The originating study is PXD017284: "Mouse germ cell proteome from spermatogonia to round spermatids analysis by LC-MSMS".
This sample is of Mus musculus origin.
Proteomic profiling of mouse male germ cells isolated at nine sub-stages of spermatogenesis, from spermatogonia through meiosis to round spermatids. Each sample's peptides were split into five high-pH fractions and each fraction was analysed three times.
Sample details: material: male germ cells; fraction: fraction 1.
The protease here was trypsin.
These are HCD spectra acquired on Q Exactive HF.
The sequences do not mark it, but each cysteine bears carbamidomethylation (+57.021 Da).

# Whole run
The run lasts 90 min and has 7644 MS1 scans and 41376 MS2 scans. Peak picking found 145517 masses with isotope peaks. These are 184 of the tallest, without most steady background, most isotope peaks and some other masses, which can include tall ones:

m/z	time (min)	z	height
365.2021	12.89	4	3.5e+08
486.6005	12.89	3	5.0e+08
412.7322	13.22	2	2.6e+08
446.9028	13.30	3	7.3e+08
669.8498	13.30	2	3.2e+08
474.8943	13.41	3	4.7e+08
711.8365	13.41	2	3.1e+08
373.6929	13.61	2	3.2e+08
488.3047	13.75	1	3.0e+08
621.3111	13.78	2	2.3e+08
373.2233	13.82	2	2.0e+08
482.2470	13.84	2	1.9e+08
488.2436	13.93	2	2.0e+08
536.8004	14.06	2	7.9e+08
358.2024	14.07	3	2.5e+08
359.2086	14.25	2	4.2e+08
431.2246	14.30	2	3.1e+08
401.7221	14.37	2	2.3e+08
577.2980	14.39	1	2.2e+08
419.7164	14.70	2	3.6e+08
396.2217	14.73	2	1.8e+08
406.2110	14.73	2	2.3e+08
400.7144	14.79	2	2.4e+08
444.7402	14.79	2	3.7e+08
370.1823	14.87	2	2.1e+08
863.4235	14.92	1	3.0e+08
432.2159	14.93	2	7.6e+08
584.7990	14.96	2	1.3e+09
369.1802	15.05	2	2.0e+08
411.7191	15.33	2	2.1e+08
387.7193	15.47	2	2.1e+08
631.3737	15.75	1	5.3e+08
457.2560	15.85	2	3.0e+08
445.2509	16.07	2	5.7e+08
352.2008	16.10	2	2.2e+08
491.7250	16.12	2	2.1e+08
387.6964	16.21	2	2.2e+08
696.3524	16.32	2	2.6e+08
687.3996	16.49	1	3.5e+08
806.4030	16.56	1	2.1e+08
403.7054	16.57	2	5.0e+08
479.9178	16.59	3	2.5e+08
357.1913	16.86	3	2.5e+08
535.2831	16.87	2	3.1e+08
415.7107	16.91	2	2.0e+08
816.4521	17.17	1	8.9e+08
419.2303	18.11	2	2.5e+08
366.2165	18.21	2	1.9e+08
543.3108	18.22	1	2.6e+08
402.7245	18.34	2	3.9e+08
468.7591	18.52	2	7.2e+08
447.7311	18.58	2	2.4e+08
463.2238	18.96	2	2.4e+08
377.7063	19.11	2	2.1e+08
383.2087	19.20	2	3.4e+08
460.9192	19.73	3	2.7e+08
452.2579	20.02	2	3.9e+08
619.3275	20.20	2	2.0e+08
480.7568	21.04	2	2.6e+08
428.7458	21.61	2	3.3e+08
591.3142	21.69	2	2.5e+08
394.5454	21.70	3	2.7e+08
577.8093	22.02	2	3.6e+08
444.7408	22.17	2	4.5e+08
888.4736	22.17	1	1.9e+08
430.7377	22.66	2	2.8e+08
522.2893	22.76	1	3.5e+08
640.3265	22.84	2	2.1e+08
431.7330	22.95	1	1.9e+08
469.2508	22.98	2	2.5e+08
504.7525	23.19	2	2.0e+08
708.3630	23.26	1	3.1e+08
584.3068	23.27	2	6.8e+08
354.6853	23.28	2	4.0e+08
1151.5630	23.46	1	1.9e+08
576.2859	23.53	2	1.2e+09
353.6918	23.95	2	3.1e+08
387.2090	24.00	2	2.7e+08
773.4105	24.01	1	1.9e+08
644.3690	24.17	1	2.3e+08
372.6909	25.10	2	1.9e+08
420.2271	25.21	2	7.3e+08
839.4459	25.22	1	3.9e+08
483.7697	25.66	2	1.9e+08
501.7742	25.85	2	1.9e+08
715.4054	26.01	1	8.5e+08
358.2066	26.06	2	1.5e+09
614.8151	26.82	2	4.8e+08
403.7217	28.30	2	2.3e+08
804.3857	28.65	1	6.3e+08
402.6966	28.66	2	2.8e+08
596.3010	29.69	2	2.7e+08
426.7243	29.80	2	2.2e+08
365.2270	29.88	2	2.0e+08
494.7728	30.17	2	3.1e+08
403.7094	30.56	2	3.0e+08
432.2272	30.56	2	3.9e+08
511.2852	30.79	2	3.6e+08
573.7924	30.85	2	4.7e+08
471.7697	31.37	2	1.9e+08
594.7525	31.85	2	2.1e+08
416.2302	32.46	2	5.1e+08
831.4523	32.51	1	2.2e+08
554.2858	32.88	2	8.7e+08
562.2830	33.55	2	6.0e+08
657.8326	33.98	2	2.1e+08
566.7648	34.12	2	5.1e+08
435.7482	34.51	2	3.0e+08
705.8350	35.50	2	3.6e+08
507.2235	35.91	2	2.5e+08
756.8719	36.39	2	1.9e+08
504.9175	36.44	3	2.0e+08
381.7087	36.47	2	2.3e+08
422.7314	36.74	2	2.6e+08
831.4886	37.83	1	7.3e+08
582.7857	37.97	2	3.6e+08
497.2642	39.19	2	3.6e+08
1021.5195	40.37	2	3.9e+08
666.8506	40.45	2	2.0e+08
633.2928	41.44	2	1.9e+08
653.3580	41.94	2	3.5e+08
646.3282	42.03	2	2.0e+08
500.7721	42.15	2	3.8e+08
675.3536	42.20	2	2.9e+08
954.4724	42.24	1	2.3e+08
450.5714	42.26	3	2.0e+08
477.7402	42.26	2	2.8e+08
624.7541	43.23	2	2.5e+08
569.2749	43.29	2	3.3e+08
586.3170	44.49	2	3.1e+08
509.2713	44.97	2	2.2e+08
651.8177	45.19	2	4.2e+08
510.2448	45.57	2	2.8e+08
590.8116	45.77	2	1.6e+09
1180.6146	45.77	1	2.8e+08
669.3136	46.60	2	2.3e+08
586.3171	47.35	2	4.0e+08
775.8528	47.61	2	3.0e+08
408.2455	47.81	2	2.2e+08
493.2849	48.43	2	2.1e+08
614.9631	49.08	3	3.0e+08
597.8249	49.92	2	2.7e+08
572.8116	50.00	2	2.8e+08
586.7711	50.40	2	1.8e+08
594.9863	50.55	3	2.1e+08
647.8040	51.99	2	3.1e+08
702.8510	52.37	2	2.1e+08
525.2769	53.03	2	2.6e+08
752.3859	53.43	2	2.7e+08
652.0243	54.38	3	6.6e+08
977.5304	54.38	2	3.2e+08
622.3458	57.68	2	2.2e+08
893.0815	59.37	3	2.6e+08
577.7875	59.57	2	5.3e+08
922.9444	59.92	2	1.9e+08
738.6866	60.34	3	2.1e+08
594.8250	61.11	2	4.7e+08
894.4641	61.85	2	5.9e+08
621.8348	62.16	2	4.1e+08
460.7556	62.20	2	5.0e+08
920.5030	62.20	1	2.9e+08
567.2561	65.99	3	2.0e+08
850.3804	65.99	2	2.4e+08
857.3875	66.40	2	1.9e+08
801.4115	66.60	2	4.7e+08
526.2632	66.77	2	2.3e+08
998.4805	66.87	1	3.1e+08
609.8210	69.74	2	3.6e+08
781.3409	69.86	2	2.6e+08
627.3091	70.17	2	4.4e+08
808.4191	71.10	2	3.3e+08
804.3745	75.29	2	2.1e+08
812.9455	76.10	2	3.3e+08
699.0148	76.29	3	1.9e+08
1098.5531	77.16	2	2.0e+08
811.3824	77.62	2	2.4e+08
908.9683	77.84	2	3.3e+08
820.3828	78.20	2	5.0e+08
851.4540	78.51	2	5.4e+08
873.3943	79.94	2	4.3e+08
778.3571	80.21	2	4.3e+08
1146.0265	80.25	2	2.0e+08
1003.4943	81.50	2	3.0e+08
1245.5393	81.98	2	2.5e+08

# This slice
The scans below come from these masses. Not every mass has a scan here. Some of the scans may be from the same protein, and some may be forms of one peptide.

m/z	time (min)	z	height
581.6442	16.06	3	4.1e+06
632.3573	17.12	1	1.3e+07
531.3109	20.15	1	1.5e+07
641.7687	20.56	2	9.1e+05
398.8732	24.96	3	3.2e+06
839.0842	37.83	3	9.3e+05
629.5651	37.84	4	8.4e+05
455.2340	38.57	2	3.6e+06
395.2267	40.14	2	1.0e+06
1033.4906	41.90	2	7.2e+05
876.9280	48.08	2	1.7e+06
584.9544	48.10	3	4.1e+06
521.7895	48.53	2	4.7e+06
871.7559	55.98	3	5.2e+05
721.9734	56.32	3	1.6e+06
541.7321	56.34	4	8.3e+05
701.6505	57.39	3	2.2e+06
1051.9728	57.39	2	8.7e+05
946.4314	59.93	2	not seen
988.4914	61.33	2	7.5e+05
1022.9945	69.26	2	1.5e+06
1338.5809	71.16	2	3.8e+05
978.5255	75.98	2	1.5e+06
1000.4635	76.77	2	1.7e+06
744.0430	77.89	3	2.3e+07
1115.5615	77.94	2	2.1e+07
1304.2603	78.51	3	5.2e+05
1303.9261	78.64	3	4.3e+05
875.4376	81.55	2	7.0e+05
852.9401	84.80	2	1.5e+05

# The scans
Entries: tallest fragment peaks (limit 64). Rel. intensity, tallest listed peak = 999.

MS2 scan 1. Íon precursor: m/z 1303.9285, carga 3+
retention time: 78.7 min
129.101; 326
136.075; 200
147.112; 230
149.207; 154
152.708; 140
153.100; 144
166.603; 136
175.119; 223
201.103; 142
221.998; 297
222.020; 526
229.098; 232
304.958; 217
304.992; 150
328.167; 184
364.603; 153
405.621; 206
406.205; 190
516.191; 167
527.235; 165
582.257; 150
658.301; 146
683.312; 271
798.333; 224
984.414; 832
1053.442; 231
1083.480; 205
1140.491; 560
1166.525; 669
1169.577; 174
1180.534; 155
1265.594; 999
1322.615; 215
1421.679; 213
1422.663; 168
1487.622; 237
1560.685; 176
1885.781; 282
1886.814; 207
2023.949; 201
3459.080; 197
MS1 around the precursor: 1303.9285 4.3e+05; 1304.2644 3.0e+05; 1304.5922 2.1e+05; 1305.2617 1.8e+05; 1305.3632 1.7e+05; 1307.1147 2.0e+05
Peak identities: {"147.112": "y1 +K", "406.205": "y3 +CV", "683.312": "y5 +NY", "798.333": "y6 +D", "984.414": "y7 +W", "1083.480": "y8 +V", "1140.491": "y9 +G", "1487.622": "y12 +AEM(ox)", "1885.781": "y16", "1053.442": "b10", "527.235": "b10(2+)", "1166.525": "b11 +L", "1265.594": "b12 +V", "1322.615": "b13 +G", "1421.679": "b14 +V", "2023.949": "b20", "129.101": "y1-H2O", "201.103": "internal-PM-CO", "229.098": "internal-PM", "328.167": "internal-PMV", "136.075": "immonium Y"}
Interpretation: VQAEHSESGQLVGVDLSTGEPMVAAEM(ox)GVWDNYCVK picked at isotope +1
Assignment confidence: leaning
Other possibilities: VQAEHSESGQLVGVDLSTGEPM(ox)VAAEMGVWDNYCVK picked at isotope +1 (doubtful)
Too few site-determining ions to place the modification firmly.
Protein: T-complex protein 1 subunit zeta (Cct6a, P80317)

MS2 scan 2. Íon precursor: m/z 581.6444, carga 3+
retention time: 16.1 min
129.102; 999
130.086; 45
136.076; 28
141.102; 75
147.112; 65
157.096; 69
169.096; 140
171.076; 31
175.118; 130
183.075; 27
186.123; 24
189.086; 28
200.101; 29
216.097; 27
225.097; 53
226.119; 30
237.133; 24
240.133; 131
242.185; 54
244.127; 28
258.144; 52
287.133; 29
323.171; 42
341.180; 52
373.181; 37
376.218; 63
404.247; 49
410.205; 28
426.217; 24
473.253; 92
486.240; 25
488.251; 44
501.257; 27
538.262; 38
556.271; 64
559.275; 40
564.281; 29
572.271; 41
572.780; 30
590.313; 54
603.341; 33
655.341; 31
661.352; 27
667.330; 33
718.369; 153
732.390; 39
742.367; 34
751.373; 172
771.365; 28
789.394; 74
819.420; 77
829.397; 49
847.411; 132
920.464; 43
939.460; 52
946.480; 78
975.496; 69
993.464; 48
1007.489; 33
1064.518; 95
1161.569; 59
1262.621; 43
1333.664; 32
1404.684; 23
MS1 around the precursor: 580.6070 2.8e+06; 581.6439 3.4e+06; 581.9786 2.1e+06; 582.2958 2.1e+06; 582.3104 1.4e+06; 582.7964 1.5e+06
Peak identities: {"147.112": "y1 +K", "404.247": "y3 +KE", "590.313": "y5 +GE", "661.352": "y6 +A", "718.369": "y7 +G", "847.411": "y8 +E", "946.480": "y9 +V", "1161.569": "y11 +SQ", "1262.621": "y12 +T", "1333.664": "y13 +A", "667.330": "y13(2+)", "1404.684": "y14 +A", "751.373": "y15(2+) +P", "242.185": "b2 +IK", "129.102": "y1-H2O", "130.086": "y1-NH3", "258.144": "y2-H2O", "829.397": "y8-H2O", "572.780": "y11-NH3(2+)", "742.367": "y15-H2O(2+)", "226.119": "internal-AAT-H2O", "240.133": "internal-PAA", "244.127": "internal-AAT", "341.180": "internal-PAAT", "556.271": "internal-PAATSQ"}
Interpretation: IKPAATSQVEGAGEKEK
Assignment confidence: confident
Protein: Zinc finger protein 512 (Znf512, Q69Z99)

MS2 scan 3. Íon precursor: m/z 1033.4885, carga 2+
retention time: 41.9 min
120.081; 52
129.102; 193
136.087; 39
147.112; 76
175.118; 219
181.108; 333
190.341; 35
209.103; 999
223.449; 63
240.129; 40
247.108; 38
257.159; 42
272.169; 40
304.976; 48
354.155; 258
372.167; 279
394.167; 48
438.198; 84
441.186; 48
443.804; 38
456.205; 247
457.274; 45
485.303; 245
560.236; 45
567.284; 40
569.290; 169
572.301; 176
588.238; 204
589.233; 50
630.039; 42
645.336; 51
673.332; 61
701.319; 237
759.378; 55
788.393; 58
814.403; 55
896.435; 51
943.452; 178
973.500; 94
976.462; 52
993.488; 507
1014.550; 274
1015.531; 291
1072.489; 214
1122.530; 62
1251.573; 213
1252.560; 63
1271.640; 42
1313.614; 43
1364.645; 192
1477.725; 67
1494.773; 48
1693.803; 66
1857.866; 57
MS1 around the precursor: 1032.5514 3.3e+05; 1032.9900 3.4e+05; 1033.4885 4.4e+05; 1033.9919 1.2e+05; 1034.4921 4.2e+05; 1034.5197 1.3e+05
Peak identities: {"147.112": "y1 +K", "485.303": "y4 +PLQ", "645.336": "y5 +C", "759.378": "y6 +N", "896.435": "y7 +H", "993.488": "y8 +P", "1122.530": "y9 +E", "1251.573": "y10 +E", "1364.645": "y11 +L", "1477.725": "y12 +I", "1693.803": "y14 +SE", "209.103": "b2 +HA", "372.167": "b3 +Y", "588.238": "b5 +SE", "701.319": "b6 +I", "814.403": "b7 +L", "943.452": "b8 +E", "1072.489": "b9 +E", "129.102": "y1-H2O", "257.159": "y2-H2O", "976.462": "y8-NH3", "354.155": "b3-H2O", "441.186": "b4-H2O", "181.108": "a2"}
Interpretation: HAYSEILEEPHNCPLQK picked at isotope +1
Assignment confidence: confident
Protein: CST complex subunit CTC1 (Ctc1, Q5SUQ9)

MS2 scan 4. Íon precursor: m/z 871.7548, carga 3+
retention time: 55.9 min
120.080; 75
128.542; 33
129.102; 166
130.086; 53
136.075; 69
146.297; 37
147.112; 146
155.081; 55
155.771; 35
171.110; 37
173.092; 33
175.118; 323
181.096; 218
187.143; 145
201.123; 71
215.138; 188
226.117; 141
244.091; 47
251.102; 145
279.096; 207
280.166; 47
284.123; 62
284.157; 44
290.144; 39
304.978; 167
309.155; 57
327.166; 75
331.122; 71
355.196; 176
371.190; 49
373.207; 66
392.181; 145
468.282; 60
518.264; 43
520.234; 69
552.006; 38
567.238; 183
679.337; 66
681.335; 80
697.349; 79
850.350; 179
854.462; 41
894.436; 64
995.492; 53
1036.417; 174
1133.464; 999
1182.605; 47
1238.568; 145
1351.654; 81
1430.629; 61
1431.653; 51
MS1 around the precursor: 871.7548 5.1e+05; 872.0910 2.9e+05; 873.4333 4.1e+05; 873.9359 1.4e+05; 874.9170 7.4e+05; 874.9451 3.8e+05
Peak identities: {"175.118": "y1 +R", "290.144": "y2 +D", "520.234": "y4 +TE", "850.350": "y8", "1036.417": "y10 +GE", "1133.464": "y11 +P", "567.238": "y11(2+)", "1430.629": "y14 +PTV", "215.138": "b2 +TL", "373.207": "b4 +SA", "284.157": "b3-H2O", "355.196": "b4-H2O", "468.282": "b5-H2O", "187.143": "a2", "155.081": "internal-PG", "173.092": "internal-TA", "201.123": "internal-LS", "226.117": "internal-PQ", "244.091": "internal-GEG", "284.123": "internal-PGE", "309.155": "internal-PQT-H2O", "327.166": "internal-PQT", "331.122": "internal-GEGS", "371.190": "internal-PTTA"}
Interpretation: TLSALPQTPTTAPTVPGEGSADTEDR picked at isotope +1
Assignment confidence: fairly confident
Protein: Histone-lysine N-methyltransferase EHMT1 (Ehmt1, Q5DW34)

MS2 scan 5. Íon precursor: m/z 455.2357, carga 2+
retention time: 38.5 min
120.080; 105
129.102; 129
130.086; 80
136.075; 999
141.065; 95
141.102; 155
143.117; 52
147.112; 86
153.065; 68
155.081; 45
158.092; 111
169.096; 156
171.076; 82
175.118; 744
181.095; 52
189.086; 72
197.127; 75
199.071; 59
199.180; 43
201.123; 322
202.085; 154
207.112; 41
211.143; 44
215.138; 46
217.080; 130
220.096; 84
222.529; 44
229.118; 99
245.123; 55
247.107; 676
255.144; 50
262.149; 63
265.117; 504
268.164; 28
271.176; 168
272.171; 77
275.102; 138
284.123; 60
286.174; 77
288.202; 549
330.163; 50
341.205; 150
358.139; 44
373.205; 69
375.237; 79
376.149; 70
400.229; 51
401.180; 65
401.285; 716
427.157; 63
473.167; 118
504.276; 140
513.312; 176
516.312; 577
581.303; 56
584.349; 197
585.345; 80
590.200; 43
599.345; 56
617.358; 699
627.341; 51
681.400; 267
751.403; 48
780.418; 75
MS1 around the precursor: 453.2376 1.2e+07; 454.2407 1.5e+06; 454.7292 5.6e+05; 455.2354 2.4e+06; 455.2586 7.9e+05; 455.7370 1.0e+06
Peak identities: {"175.118": "y1 +R", "288.202": "y2 +I", "401.285": "y3 +I", "516.312": "y4 +D", "617.358": "y5 +T", "780.418": "y6 +Y", "158.092": "y1-NH3", "271.176": "y2-NH3", "599.345": "y5-H2O", "275.102": "b2-H2O", "376.149": "b3-H2O", "265.117": "a2", "189.086": "internal-TD-CO", "199.071": "internal-TD-H2O", "201.123": "internal-DI-CO", "217.080": "internal-TD", "229.118": "internal-DI", "330.163": "internal-TDI", "136.075": "immonium Y"}
Interpretation: EYTDIIR
Assignment confidence: confident
Protein: Ubiquitin-conjugating enzyme E2 R1 (Cdc34, Q8CFI2)

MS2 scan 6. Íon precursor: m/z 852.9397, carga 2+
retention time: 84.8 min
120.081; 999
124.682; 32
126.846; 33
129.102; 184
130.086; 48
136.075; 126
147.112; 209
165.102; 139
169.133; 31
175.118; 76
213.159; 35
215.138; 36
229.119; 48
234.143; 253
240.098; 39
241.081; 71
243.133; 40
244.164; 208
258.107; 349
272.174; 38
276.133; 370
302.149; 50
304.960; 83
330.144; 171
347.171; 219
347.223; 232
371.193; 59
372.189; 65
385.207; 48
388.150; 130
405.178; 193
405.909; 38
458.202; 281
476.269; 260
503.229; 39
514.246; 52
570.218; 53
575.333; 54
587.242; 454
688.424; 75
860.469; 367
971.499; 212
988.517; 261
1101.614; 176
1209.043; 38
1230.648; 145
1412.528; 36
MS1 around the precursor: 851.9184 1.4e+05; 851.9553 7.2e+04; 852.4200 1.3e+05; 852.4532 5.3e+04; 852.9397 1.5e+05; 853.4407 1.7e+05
Peak identities: {"147.112": "y1 +K", "234.143": "y2 +S", "347.223": "y3 +L", "476.269": "y4 +E", "575.333": "y5 +V", "688.424": "y6 +L", "860.469": "y8 +GD", "988.517": "y9 +Q", "1101.614": "y10 +L", "1230.648": "y11 +E", "347.171": "b3 +QAF", "129.102": "y1-H2O", "130.086": "y1-NH3", "971.499": "y9-NH3", "330.144": "b3-NH3", "458.202": "b4-NH3", "587.242": "b5-NH3", "213.159": "internal-LV", "215.138": "internal-EL-CO", "229.119": "internal-DL", "240.098": "internal-QE-H2O", "243.133": "internal-EL", "258.107": "internal-QE", "276.133": "internal-FQ", "371.193": "internal-QEL", "385.207": "internal-GDLV", "405.178": "internal-FQE", "120.081": "immonium F"}
Interpretation: QAFQELQGDLVELSK
Assignment confidence: confident
Protein: Pumilio homolog 3 (Pum3, Q8BKS9)

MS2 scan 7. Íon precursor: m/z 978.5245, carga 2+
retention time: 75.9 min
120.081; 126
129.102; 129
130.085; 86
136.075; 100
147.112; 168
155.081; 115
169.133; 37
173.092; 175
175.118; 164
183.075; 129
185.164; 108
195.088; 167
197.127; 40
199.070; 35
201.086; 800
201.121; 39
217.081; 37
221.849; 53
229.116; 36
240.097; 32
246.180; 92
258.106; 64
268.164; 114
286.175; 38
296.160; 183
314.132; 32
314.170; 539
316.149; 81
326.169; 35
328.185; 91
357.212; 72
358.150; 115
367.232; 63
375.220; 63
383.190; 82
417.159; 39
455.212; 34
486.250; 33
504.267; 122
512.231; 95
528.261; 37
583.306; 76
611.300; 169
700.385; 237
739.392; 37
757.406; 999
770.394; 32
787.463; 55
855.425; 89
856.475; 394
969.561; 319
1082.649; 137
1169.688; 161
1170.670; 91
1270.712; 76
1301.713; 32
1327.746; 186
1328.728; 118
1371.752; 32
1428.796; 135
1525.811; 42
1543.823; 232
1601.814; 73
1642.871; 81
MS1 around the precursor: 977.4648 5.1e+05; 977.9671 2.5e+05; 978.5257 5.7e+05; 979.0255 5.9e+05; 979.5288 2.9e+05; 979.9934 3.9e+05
Peak identities: {"147.112": "y1 +K", "246.180": "y2 +V", "375.220": "y3 +E", "504.267": "y4 +E", "700.385": "y6 +PV", "757.406": "y7 +G", "856.475": "y8 +V", "969.561": "y9 +L", "1082.649": "y10 +L", "1169.688": "y11 +S", "1270.712": "y12 +T", "1327.746": "y13 +G", "1428.796": "y14 +T", "1543.823": "y15 +D", "1642.871": "y16 +V", "201.086": "b2 +EA", "314.170": "b3 +I", "528.261": "b5 +VD", "129.102": "y1-H2O", "130.085": "y1-NH3", "357.212": "y3-H2O", "486.250": "y4-H2O", "739.392": "y7-H2O", "1525.811": "y15-H2O", "183.075": "b2-H2O", "296.160": "b3-H2O", "611.300": "b6-H2O", "173.092": "a2", "286.175": "a3", "155.081": "internal-GP", "169.133": "internal-PV-CO", "197.127": "internal-PV", "199.070": "internal-DT-H2O", "201.121": "internal-SL", "217.081": "internal-DT", "229.116": "internal-VE", "316.149": "internal-VDT", "326.169": "internal-PVE", "328.185": "internal-IVD", "367.232": "internal-LVGP", "383.190": "internal-GPVE", "455.212": "internal-PVEE"}
Interpretation: EAIVDTGTSLLVGPVEEVK
Assignment confidence: confident
Protein: Cathepsin D (Ctsd, P18242)

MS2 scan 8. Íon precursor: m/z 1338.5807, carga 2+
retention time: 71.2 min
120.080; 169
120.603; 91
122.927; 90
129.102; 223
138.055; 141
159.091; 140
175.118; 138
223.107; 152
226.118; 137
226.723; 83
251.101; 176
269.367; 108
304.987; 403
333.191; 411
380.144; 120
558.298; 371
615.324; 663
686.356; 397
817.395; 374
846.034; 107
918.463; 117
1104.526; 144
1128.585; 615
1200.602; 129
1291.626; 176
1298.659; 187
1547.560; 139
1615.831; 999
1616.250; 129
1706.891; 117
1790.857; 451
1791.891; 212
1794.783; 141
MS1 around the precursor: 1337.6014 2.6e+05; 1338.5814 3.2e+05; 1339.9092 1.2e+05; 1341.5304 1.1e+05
Peak identities: {"333.191": "y2 +WK", "558.298": "y4 +PQ", "615.324": "y5 +G", "686.356": "y6 +A", "817.395": "y7 +M", "918.463": "y8 +T", "1128.585": "y10 +PL", "1291.626": "y11 +Y", "1794.783": "y16", "1547.560": "b13", "129.102": "y1-H2O", "226.118": "internal-PQ", "120.080": "immonium F", "159.091": "immonium W"}
Interpretation: KMTEEFDEDSGDYPLTMAGPQWK picked at isotope +1
Assignment confidence: fairly confident
Protein: Cohesin subunit SA-2 (Stag2, O35638)

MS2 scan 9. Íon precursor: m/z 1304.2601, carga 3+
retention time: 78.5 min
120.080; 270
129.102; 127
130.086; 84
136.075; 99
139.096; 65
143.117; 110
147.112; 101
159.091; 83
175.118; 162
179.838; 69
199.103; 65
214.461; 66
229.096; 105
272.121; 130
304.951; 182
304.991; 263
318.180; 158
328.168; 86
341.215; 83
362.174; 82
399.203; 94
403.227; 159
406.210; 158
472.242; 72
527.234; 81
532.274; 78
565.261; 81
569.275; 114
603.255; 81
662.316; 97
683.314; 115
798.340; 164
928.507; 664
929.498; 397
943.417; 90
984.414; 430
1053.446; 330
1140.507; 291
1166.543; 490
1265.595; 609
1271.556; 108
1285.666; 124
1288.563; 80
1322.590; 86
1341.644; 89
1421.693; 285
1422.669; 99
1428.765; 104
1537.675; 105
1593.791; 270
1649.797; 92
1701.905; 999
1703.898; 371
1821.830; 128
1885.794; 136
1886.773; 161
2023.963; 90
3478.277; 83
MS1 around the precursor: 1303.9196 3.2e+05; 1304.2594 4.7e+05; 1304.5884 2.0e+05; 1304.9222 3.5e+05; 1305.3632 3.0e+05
Peak identities: {"147.112": "y1 +K", "406.210": "y3 +CV", "569.275": "y4 +Y", "683.314": "y5 +N", "798.340": "y6 +D", "984.414": "y7 +W", "1140.507": "y9 +GV", "1271.556": "y10 +M", "1885.794": "y16", "943.417": "y16(2+)", "1322.590": "y24(2+)", "565.261": "b5", "1053.446": "b10", "527.234": "b10(2+)", "1166.543": "b11 +L", "1265.595": "b12 +V", "1421.693": "b14 +GV", "1649.797": "b16 +DL", "2023.963": "b20", "129.102": "y1-H2O", "130.086": "y1-NH3", "1821.830": "y16-CH4SO", "272.121": "internal-GVD", "341.215": "internal-QLV", "136.075": "immonium Y", "159.091": "immonium W"}
Interpretation: VQAEHSESGQLVGVDLSTGEPM(ox)VAAEMGVWDNYCVK picked at isotope +2
Assignment confidence: leaning
Other possibilities: VQAEHSESGQLVGVDLSTGEPMVAAEM(ox)GVWDNYCVK picked at isotope +2 (doubtful)
Too few site-determining ions to place the modification firmly.
Protein: T-complex protein 1 subunit zeta (Cct6a, P80317)

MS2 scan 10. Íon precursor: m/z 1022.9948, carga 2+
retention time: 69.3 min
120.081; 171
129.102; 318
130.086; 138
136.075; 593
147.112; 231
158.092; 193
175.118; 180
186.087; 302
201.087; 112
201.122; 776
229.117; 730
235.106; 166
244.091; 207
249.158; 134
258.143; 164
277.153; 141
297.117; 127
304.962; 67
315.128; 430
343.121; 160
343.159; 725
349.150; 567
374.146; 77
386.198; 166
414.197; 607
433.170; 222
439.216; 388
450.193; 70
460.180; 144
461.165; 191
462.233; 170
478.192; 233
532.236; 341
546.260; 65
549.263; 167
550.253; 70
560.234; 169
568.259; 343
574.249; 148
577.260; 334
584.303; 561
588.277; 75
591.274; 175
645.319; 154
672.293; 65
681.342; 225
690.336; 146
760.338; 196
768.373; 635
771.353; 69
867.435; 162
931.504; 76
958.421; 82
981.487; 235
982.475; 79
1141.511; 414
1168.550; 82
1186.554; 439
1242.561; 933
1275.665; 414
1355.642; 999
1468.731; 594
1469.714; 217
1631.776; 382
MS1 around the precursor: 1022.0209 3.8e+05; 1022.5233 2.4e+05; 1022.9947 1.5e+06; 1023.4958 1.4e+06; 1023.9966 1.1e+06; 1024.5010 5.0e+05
Peak identities: {"147.112": "y1 +K", "439.216": "y3 +YE", "568.259": "y4 +E", "681.342": "y5 +L", "768.373": "y6 +S", "867.435": "y7 +V", "981.487": "y8 +N", "1141.511": "y9 +C", "1242.561": "y10 +T", "1355.642": "y11 +L", "1468.731": "y12 +I", "1631.776": "y13 +Y", "229.117": "b2 +VE", "343.159": "b3 +N", "414.197": "b4 +A", "577.260": "b5 +Y", "690.336": "b6 +I", "129.102": "y1-H2O", "130.086": "y1-NH3", "258.143": "y2-H2O", "550.253": "y4-H2O", "560.234": "b5-NH3", "201.122": "a2", "386.198": "a4", "549.263": "a5", "158.092": "internal-NA-CO", "186.087": "internal-NA", "235.106": "internal-AY", "244.091": "internal-EN", "249.158": "internal-YI-CO", "277.153": "internal-YI", "297.117": "internal-ENA-H2O", "315.128": "internal-ENA", "349.150": "internal-NAY", "374.146": "internal-CNV", "462.233": "internal-NAYI", "478.192": "internal-ENAY", "136.075": "immonium Y"}
Interpretation: VENAYILTCNVSLEYEK
Assignment confidence: confident
Protein: T-complex protein 1 subunit zeta (Cct6a, P80317)

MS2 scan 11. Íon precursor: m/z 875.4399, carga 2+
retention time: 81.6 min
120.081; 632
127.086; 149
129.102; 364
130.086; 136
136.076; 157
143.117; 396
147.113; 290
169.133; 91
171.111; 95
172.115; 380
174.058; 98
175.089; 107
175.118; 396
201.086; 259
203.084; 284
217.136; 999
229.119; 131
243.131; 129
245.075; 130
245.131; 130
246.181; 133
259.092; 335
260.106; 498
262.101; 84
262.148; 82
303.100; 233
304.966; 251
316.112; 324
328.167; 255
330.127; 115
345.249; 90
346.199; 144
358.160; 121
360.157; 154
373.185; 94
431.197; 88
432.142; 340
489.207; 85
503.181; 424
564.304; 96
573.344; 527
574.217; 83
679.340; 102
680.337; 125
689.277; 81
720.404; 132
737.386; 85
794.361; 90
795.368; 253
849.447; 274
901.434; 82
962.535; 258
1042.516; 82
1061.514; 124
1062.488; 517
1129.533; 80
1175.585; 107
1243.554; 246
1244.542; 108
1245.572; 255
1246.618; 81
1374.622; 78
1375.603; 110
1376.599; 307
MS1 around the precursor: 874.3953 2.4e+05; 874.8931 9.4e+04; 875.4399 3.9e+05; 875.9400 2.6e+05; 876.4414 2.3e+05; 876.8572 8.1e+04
Peak identities: {"147.113": "y1 +K", "246.181": "y2 +V", "345.249": "y3 +V", "573.344": "y5 +PM", "720.404": "y6 +F", "849.447": "y7 +E", "962.535": "y8 +L", "245.131": "b2 +MI", "360.157": "b3 +D", "489.207": "b4 +E", "689.277": "b6 +AE", "901.434": "b8 +VL", "129.102": "y1-H2O", "130.086": "y1-NH3", "217.136": "a2", "316.112": "internal-DEA", "328.167": "internal-PMV", "330.127": "internal-EAE", "358.160": "internal-IDE", "120.081": "immonium F"}
Interpretation: MIDEAEVLEFPMVVK
Assignment confidence: confident
Protein: Beta-citrylglutamate synthase B (Rimklb, Q80WS1)

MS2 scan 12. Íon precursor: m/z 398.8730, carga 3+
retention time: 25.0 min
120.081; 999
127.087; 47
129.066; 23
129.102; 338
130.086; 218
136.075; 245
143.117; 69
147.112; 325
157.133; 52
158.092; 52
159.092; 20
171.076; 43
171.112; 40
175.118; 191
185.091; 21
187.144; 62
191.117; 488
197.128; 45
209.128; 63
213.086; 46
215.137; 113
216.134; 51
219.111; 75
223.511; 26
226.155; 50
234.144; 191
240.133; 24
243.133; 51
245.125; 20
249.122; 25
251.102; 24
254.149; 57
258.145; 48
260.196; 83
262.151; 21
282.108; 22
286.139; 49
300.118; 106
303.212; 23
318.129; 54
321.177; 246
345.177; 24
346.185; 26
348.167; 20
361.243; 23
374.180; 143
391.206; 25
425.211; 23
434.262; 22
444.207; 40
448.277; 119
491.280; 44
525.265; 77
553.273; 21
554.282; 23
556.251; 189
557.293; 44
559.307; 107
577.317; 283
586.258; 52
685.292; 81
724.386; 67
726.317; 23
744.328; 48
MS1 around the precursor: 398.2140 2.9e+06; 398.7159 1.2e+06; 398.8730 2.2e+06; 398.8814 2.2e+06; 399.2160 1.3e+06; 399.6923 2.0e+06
Peak identities: {"147.112": "y1 +K", "234.144": "y2 +S", "321.177": "y3 +S", "434.262": "y4 +L", "491.280": "y5 +G", "129.102": "y1-H2O", "130.086": "y1-NH3", "216.134": "y2-H2O", "744.328": "b7-NH3", "240.133": "internal-GLS-H2O", "258.145": "internal-GLS", "345.177": "internal-GLSS", "120.081": "immonium F"}
Interpretation: ESSPFRGLSSK
Assignment confidence: confident
Protein: Cyclic GMP-AMP synthase (Cgas, Q8BNZ9)

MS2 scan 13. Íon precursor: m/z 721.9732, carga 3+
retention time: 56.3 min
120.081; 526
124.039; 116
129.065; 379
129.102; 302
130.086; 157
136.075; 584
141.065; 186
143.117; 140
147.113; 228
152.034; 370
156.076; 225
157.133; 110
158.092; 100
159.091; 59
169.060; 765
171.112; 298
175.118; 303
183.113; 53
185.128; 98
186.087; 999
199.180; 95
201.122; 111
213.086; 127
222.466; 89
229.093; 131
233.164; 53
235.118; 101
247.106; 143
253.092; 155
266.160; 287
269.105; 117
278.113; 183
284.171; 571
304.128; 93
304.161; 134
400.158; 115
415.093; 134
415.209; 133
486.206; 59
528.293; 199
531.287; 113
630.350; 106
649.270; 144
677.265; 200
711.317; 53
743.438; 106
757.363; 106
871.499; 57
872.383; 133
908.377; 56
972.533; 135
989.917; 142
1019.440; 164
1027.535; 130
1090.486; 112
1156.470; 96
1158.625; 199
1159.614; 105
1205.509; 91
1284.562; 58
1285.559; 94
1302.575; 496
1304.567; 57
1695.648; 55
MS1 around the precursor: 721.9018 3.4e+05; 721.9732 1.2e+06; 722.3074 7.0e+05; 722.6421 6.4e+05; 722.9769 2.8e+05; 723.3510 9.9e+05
Peak identities: {"147.113": "y1 +K", "284.171": "y2 +H", "415.209": "y3 +M", "528.293": "y4 +L", "757.363": "y6 +ND", "872.383": "y7 +D", "1019.440": "y8 +F", "1090.486": "y9 +A", "1205.509": "y10 +D", "1302.575": "y11 +P", "908.377": "y15(2+)", "989.917": "y16(2+) +Y", "186.087": "b2 +GQ", "129.102": "y1-H2O", "130.086": "y1-NH3", "266.160": "y2-H2O", "1284.562": "y11-H2O", "1285.559": "y11-NH3", "711.317": "y12-H2O(2+)", "169.060": "b2-NH3", "158.092": "a2", "213.086": "internal-PD", "235.118": "internal-HP", "253.092": "internal-DH", "269.105": "internal-MH", "278.113": "internal-YN", "400.158": "internal-FDH", "120.081": "immonium F", "136.075": "immonium Y"}
Interpretation: GQYNFDHPDAFDNDLMHK
Assignment confidence: confident
Protein: Uridine-cytidine kinase 1 (Uck1, P52623)
Probable second peptide in the scan: VALGETQLVQEVR, charge 2, m/z 721.40; its peaks: b2 171.112, y1 175.118, y4 531.287, y5 630.350, y6 743.438, y7 871.499

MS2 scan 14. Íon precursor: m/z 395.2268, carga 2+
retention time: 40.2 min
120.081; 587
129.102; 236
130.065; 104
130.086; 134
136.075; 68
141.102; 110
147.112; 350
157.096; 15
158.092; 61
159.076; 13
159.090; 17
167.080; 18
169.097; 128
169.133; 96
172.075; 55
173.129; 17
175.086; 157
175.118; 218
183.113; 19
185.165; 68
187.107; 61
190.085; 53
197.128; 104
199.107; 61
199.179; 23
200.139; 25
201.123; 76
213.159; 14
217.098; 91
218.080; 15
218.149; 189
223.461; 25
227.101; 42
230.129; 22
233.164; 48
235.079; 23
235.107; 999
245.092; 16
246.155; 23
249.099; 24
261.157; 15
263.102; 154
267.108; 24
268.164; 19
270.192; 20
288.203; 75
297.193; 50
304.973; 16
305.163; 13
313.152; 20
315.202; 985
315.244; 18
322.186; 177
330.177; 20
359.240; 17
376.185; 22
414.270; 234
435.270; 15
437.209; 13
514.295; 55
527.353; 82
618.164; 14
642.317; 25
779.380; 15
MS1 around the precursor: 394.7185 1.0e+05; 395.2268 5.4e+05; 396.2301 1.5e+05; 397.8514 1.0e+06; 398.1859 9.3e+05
Peak identities: {"147.112": "y1 +K", "218.149": "y2 +A", "315.202": "y3 +P", "414.270": "y4 +V", "527.353": "y5 +I", "263.102": "b2 +DF", "376.185": "b3 +I", "129.102": "y1-H2O", "130.086": "y1-NH3", "200.139": "y2-H2O", "201.123": "y2-NH3", "297.193": "y3-H2O", "245.092": "b2-H2O", "235.107": "a2", "141.102": "internal-PA-CO", "169.097": "internal-PA", "169.133": "internal-VP-CO", "185.165": "internal-IV-CO", "197.128": "internal-VP", "213.159": "internal-IV", "233.164": "internal-FI-CO", "261.157": "internal-FI", "268.164": "internal-VPA", "120.081": "immonium F"}
Interpretation: DFIVPAK
Assignment confidence: fairly confident
Other possibilities: DFLVPAK (doubtful)
The I/L forms fit the peaks equally well.
Protein: Rho GTPase-activating protein 10 (Arhgap10, Q6Y5D8) (or a close relative)

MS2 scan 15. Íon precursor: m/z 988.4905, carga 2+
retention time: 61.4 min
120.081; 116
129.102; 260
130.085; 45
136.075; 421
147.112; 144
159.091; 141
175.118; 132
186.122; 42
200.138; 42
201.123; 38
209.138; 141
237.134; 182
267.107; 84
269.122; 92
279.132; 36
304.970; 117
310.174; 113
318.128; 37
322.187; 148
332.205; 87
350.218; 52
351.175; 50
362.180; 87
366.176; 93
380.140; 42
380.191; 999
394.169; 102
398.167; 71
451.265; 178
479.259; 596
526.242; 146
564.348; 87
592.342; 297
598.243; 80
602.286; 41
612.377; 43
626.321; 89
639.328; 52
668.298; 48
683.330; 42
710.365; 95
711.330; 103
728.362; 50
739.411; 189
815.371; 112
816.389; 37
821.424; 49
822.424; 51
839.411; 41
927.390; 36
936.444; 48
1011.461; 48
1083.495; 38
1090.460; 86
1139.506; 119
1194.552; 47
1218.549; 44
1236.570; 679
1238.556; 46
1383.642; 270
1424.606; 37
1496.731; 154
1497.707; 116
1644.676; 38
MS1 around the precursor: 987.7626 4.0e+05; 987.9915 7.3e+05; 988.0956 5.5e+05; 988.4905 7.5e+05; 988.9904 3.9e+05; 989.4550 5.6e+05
Peak identities: {"147.112": "y1 +K", "310.174": "y2 +Y", "526.242": "y4 +SE", "639.328": "y5 +I", "710.365": "y6 +A", "839.411": "y7 +E", "1011.461": "y9 +GD", "1139.506": "y11 +GA", "1236.570": "y12 +P", "1383.642": "y13 +F", "1496.731": "y14 +I", "380.191": "b3 +LEH", "479.259": "b4 +V", "592.342": "b5 +I", "739.411": "b6 +F", "129.102": "y1-H2O", "130.085": "y1-NH3", "1218.549": "y12-H2O", "362.180": "b3-H2O", "451.265": "a4", "564.348": "a5", "201.123": "internal-IS", "209.138": "internal-HV-CO", "237.134": "internal-HV", "267.107": "internal-EH", "350.218": "internal-HVI", "366.176": "internal-EHV", "398.167": "internal-PGAGD", "120.081": "immonium F", "136.075": "immonium Y"}
Interpretation: LEHVIFPGAGDEAISEYK picked at isotope +1
Assignment confidence: confident
Protein: Dedicator of cytokinesis protein 1 (Dock1, Q8BUR4)

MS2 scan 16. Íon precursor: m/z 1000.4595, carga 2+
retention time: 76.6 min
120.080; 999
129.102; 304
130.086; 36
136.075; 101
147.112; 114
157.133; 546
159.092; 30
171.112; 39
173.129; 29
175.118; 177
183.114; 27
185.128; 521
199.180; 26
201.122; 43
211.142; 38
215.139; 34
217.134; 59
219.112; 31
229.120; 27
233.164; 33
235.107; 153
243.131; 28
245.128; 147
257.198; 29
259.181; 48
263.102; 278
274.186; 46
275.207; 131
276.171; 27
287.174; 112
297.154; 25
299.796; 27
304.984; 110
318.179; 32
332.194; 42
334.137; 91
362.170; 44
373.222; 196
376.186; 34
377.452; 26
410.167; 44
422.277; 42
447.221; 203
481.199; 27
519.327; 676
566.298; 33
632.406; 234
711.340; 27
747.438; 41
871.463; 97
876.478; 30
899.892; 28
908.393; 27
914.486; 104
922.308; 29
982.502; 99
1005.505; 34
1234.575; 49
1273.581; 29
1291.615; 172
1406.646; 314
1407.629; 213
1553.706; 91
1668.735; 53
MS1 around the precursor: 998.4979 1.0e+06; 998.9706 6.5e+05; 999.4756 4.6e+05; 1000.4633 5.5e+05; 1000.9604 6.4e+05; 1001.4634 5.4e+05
Peak identities: {"147.112": "y1 +K", "275.207": "y2 +K", "422.277": "y3 +F", "519.327": "y4 +P", "632.406": "y5 +L", "747.438": "y6 +D", "876.478": "y7 +E", "1005.505": "y8 +E", "1234.575": "y10 +ND", "1291.615": "y11 +G", "1406.646": "y12 +N(deam)", "1553.706": "y13 +F", "1668.735": "y14 +D", "908.393": "y15(2+) +F", "185.128": "b2 +AL", "332.194": "b3 +F", "447.221": "b4 +D", "129.102": "y1-H2O", "130.086": "y1-NH3", "257.198": "y2-H2O", "1273.581": "y11-H2O", "899.892": "y15-NH3(2+)", "157.133": "a2", "211.142": "internal-LP", "217.134": "internal-PF-CO", "235.107": "internal-FD-CO", "245.128": "internal-PF", "263.102": "internal-FD", "276.171": "internal-FK", "373.222": "internal-PFK", "376.186": "internal-LFD", "410.167": "internal-FDF", "120.080": "immonium F"}
Interpretation: ALFDFN(deam)GNDEEDLPFKK
Assignment confidence: confident
Protein: Adapter molecule crk (Crk, Q64010)

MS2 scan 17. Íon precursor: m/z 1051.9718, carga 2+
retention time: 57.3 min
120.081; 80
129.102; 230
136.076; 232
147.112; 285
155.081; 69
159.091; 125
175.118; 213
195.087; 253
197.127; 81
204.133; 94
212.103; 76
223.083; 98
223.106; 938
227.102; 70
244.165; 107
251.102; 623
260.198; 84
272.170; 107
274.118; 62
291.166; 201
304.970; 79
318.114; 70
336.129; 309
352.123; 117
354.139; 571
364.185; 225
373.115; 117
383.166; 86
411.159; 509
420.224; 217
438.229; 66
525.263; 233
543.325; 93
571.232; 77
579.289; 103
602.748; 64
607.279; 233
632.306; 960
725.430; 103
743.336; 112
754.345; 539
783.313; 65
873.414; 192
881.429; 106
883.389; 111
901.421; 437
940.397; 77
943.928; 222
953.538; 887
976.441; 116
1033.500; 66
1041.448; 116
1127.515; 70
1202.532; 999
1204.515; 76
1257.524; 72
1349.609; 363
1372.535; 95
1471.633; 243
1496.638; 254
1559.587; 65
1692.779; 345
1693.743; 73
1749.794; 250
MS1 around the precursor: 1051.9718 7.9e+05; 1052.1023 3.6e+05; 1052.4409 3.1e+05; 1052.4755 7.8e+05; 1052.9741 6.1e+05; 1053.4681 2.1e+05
Peak identities: {"147.112": "y1 +K", "260.198": "y2 +L", "420.224": "y3 +C", "632.306": "y5 +PD", "976.441": "y8 +SEQ", "1202.532": "y10 +PE", "1349.609": "y11 +F", "1496.638": "y12 +F", "1692.779": "y14 +PV", "1749.794": "y15 +G", "943.928": "y16(2+) +H", "354.139": "b3 +SEH", "411.159": "b4 +G", "607.279": "b6 +PV", "754.345": "b7 +F", "901.421": "b8 +F", "1127.515": "b10 +PE", "1471.633": "b13 +SEQ", "129.102": "y1-H2O", "743.336": "y6-NH3", "336.129": "b3-H2O", "883.389": "b8-H2O", "383.166": "a4", "579.289": "a6", "155.081": "internal-GP", "195.087": "internal-HG", "197.127": "internal-PV", "227.102": "internal-PE", "274.118": "internal-CL", "373.115": "internal-PDC", "571.232": "internal-PESEQ", "120.081": "immonium F"}
Interpretation: SEHGPVFFPESEQPDCLK
Assignment confidence: confident
Protein: Zinc finger protein 512 (Znf512, Q69Z99)

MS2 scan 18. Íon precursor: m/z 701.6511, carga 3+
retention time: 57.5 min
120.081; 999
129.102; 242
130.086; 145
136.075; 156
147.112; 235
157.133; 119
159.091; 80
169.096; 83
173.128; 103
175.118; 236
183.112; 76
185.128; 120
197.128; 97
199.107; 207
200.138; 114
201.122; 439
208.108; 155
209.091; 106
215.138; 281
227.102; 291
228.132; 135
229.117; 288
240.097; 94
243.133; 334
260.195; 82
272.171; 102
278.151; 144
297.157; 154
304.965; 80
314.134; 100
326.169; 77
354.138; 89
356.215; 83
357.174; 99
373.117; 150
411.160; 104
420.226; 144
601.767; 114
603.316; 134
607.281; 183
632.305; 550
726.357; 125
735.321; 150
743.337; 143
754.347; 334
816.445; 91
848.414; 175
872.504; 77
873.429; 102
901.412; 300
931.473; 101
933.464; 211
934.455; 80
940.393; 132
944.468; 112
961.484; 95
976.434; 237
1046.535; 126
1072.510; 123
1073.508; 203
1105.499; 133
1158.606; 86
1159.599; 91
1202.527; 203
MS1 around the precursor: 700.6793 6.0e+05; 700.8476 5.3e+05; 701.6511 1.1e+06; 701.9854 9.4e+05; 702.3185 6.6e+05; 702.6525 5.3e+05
The same neutral mass as scan 17, at another charge and at about the same time. Recurring here: that scan's b7, b8, y1, y2, y3, y5, y8 and y10.
Peak identities: {"147.112": "y1 +K", "260.195": "y2 +L", "420.226": "y3 +C", "632.305": "y5 +PD", "976.434": "y8 +SEQ", "1202.527": "y10 +PE", "601.767": "y10(2+)", "354.138": "b3 +SEH", "411.160": "b4 +G", "607.281": "b6 +PV", "754.347": "b7 +F", "901.412": "b8 +F", "129.102": "y1-H2O", "130.086": "y1-NH3", "743.337": "y6-NH3", "726.357": "a7", "314.134": "internal-PES", "373.117": "internal-PDC", "120.081": "immonium F"}
Interpretation: SEHGPVFFPESEQPDCLK
Assignment confidence: confident
Protein: Zinc finger protein 512 (Znf512, Q69Z99)

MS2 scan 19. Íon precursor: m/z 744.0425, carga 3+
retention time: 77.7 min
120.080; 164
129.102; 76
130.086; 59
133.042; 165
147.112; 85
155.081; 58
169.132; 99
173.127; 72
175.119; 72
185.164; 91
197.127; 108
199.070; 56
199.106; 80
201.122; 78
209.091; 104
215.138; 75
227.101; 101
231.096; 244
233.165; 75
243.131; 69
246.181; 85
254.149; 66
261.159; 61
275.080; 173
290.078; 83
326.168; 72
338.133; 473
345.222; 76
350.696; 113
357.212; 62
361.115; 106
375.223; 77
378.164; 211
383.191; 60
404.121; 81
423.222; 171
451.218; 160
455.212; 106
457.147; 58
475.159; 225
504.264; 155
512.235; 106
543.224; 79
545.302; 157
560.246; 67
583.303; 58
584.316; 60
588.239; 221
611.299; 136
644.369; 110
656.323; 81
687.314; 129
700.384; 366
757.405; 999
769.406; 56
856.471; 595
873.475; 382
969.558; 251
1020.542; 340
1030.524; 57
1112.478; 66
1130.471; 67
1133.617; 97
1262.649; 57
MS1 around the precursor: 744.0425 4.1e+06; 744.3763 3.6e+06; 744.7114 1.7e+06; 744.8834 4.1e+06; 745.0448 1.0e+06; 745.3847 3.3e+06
Compared with scan 7, this peptide measures about 274.07 Da heavier. Shared peaks include that scan's y1, y2, y3, y4, y6, y7, y8 and y9. Moved by the same mass: scan 7's b2 to 475.159 (b5 here), b3 to 588.239 (b6 here).
Peak identities: {"147.112": "y1 +K", "246.181": "y2 +V", "375.223": "y3 +E", "504.264": "y4 +E", "700.384": "y6 +PV", "350.696": "y6(2+)", "757.405": "y7 +G", "856.471": "y8 +V", "969.558": "y9 +L", "275.080": "b3 +GGC", "404.121": "b4 +E", "475.159": "b5 +A", "588.239": "b6 +I", "687.314": "b7 +V", "129.102": "y1-H2O", "130.086": "y1-NH3", "357.212": "y3-H2O", "457.147": "b5-H2O", "1130.471": "b12-H2O", "560.246": "a6", "155.081": "internal-GP", "169.132": "internal-PV-CO", "173.127": "internal-SL-CO", "197.127": "internal-PV", "201.122": "internal-SL", "254.149": "internal-VGP", "290.078": "internal-CE", "326.168": "internal-PVE", "361.115": "internal-CEA", "383.191": "internal-GPVE", "455.212": "internal-PVEE", "133.042": "immonium C(cam)"}
Interpretation: GGCEAIVDTGTSLLVGPVEEVK
Assignment confidence: confident
Protein: Cathepsin D (Ctsd, P18242)

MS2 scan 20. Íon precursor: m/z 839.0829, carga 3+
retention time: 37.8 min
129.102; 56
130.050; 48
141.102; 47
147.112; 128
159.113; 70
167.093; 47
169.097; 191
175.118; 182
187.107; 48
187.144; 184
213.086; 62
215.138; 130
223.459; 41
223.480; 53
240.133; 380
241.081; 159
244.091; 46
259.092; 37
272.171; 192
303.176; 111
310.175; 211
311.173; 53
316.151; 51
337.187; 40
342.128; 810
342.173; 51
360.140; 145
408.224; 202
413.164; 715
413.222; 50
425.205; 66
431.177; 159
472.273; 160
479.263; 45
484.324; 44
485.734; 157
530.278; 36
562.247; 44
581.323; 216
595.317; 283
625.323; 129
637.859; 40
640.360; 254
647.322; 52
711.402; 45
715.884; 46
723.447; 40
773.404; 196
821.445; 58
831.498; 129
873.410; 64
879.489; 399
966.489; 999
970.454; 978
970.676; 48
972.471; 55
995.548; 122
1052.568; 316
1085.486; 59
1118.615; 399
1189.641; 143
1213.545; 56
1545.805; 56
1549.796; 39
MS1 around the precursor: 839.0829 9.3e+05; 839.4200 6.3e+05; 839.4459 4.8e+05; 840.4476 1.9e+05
Peak identities: {"175.118": "y1 +R", "303.176": "y2 +Q", "647.322": "y5 +SQE", "873.410": "y7 +PE", "970.454": "y8 +P", "485.734": "y8(2+)", "1085.486": "y9 +D", "1213.545": "y10 +Q", "215.138": "b2 +TI", "484.324": "b4 +LR", "995.548": "b9", "1052.568": "b10 +G", "1189.641": "b11 +H", "595.317": "b11(2+)", "715.884": "b13(2+) +IQ", "1545.805": "b14 +D", "773.404": "b14(2+)", "187.144": "a2", "244.091": "internal-GEG"}
Interpretation: TILRPEVGEGHIQDPPESQEQR
Assignment confidence: confident
Protein: Gem-associated protein 7 (Gemin7, Q9CWY4)

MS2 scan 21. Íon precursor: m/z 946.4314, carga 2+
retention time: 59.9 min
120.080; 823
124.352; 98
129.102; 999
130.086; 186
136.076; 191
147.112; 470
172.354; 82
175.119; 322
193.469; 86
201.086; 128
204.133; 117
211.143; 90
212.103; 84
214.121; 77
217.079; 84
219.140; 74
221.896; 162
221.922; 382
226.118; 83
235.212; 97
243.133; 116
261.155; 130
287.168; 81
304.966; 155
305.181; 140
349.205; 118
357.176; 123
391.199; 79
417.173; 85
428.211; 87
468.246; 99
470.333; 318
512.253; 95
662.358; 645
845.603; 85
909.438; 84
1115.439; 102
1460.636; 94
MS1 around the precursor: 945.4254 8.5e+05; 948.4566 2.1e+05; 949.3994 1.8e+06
Peak identities: none made
Interpretation: unidentified

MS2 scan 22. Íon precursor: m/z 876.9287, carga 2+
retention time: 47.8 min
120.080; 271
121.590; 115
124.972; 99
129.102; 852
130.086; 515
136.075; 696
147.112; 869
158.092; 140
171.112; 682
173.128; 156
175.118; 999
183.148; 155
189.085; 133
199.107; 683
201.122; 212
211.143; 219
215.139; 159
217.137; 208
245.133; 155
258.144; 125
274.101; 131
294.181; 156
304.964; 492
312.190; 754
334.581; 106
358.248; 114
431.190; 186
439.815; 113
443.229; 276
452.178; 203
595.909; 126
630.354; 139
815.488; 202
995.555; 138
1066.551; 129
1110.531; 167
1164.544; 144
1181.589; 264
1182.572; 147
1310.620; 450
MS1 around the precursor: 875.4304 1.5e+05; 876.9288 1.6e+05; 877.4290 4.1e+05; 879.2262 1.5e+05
Peak identities: {"147.112": "y1 +K", "1181.589": "y11", "1310.620": "y12 +E", "199.107": "b2 +TP", "312.190": "b3 +L", "443.229": "b4 +M", "129.102": "y1-H2O", "130.086": "y1-NH3", "294.181": "b3-H2O", "171.112": "a2", "183.148": "internal-PL-CO", "211.143": "internal-PL", "217.137": "internal-LM-CO", "245.133": "internal-LM"}
Interpretation: TPLMEAAENNHLDAVK
Assignment confidence: fairly confident
Protein: Histone-lysine N-methyltransferase EHMT1 (Ehmt1, Q5DW34)

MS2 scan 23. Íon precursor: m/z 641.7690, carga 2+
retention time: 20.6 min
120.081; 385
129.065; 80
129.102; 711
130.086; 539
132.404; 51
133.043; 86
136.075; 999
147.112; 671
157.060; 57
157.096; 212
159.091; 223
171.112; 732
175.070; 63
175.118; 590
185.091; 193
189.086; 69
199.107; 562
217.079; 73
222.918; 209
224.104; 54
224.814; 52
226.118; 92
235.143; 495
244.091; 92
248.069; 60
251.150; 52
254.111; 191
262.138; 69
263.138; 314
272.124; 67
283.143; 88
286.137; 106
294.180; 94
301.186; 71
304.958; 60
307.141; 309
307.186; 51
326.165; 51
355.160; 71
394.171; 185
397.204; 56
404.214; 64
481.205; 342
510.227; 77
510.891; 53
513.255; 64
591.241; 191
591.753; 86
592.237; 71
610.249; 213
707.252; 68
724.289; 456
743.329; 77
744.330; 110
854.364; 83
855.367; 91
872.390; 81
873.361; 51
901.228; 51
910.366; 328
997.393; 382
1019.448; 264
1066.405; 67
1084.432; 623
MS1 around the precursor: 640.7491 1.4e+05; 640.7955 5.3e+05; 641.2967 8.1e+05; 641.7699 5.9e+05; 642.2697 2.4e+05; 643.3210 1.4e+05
Peak identities: {"147.112": "y1 +K", "307.141": "y2 +C", "394.171": "y3 +S", "481.205": "y4 +S", "610.249": "y5 +E", "724.289": "y6 +N", "910.366": "y7 +W", "997.393": "y8 +S", "1084.432": "y9 +S", "591.241": "y10(2+) +P", "199.107": "b2 +TP", "286.137": "b3 +S", "129.102": "y1-H2O", "130.086": "y1-NH3", "592.237": "y5-H2O", "707.252": "y6-NH3", "1066.405": "y9-H2O", "355.160": "b4-H2O", "171.112": "a2", "157.060": "internal-SS-H2O", "157.096": "internal-PS-CO", "175.070": "internal-SS", "185.091": "internal-PS", "189.086": "internal-ES-CO", "217.079": "internal-ES", "244.091": "internal-NE", "248.069": "internal-SC", "254.111": "internal-PSS-H2O", "272.124": "internal-PSS", "133.043": "immonium C(cam)", "159.091": "immonium W"}
Interpretation: TPSSWNESSCK
Assignment confidence: confident
Protein: Trinucleotide repeat-containing gene 6B protein (Tnrc6b, Q8BKI2)

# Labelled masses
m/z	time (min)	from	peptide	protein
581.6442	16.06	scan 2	IKPAATSQVEGAGEKEK	Znf512
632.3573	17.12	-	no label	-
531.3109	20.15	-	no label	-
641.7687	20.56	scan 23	TPSSWNESSCK	Tnrc6b
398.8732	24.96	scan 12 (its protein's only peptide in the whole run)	ESSPFRGLSSK	Cgas (rests on one peptide)
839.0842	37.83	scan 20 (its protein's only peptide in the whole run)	TILRPEVGEGHIQDPPESQEQR	Gemin7 (rests on one peptide)
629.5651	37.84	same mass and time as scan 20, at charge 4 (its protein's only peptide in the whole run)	TILRPEVGEGHIQDPPESQEQR	Gemin7 (rests on one peptide)
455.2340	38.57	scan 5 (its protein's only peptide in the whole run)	EYTDIIR	Cdc34 (rests on one peptide)
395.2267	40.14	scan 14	DFIVPAK	Arhgap10 (or a close relative)
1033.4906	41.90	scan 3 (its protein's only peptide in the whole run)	HAYSEILEEPHNCPLQK picked at isotope +1	Ctc1 (rests on one peptide)
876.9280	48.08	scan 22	TPLMEAAENNHLDAVK	Ehmt1
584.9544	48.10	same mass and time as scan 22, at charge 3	TPLMEAAENNHLDAVK	Ehmt1
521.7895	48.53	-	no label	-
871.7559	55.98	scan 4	TLSALPQTPTTAPTVPGEGSADTEDR picked at isotope +1	Ehmt1
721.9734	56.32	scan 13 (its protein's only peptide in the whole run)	GQYNFDHPDAFDNDLMHK	Uck1 (rests on one peptide)
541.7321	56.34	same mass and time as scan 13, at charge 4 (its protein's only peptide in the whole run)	GQYNFDHPDAFDNDLMHK	Uck1 (rests on one peptide)
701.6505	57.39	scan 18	SEHGPVFFPESEQPDCLK	Znf512
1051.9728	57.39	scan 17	SEHGPVFFPESEQPDCLK	Znf512
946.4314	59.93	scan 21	no label	-
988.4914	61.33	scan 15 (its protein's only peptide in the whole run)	LEHVIFPGAGDEAISEYK picked at isotope +1	Dock1 (rests on one peptide)
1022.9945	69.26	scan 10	VENAYILTCNVSLEYEK	Cct6a
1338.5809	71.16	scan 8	KMTEEFDEDSGDYPLTMAGPQWK picked at isotope +1	Stag2
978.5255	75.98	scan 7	EAIVDTGTSLLVGPVEEVK	Ctsd
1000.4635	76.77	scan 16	ALFDFN(deam)GNDEEDLPFKK	Crk
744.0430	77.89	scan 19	GGCEAIVDTGTSLLVGPVEEVK	Ctsd
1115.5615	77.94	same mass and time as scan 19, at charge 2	GGCEAIVDTGTSLLVGPVEEVK	Ctsd
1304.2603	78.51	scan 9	VQAEHSESGQLVGVDLSTGEPM(ox)VAAEMGVWDNYCVK picked at isotope +2 (site uncertain)	Cct6a
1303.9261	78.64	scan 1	VQAEHSESGQLVGVDLSTGEPMVAAEM(ox)GVWDNYCVK picked at isotope +1 (site uncertain)	Cct6a
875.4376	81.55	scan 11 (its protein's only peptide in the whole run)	MIDEAEVLEFPMVVK	Rimklb (rests on one peptide)
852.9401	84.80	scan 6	QAFQELQGDLVELSK	Pum3

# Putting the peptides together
- Scans 1, 9 and 10: 2 peptides of T-complex protein 1 subunit zeta (Cct6a, P80317). These scans cover residues 225-241 and 466-501 of its 531 residues.
- Scans 2, 17 and 18: 2 peptides of Zinc finger protein 512 (Znf512, Q69Z99). These scans cover residues 83-99 and 311-328 of its 562 residues.
- Scans 4 and 22: 2 peptides of Histone-lysine N-methyltransferase EHMT1 (Ehmt1, Q5DW34). These scans cover residues 165-190 and 806-821 of its 1296 residues.
- Scans 7 and 19: 2 peptides of Cathepsin D (Ctsd, P18242). These scans cover residues 286-307 of its 410 residues.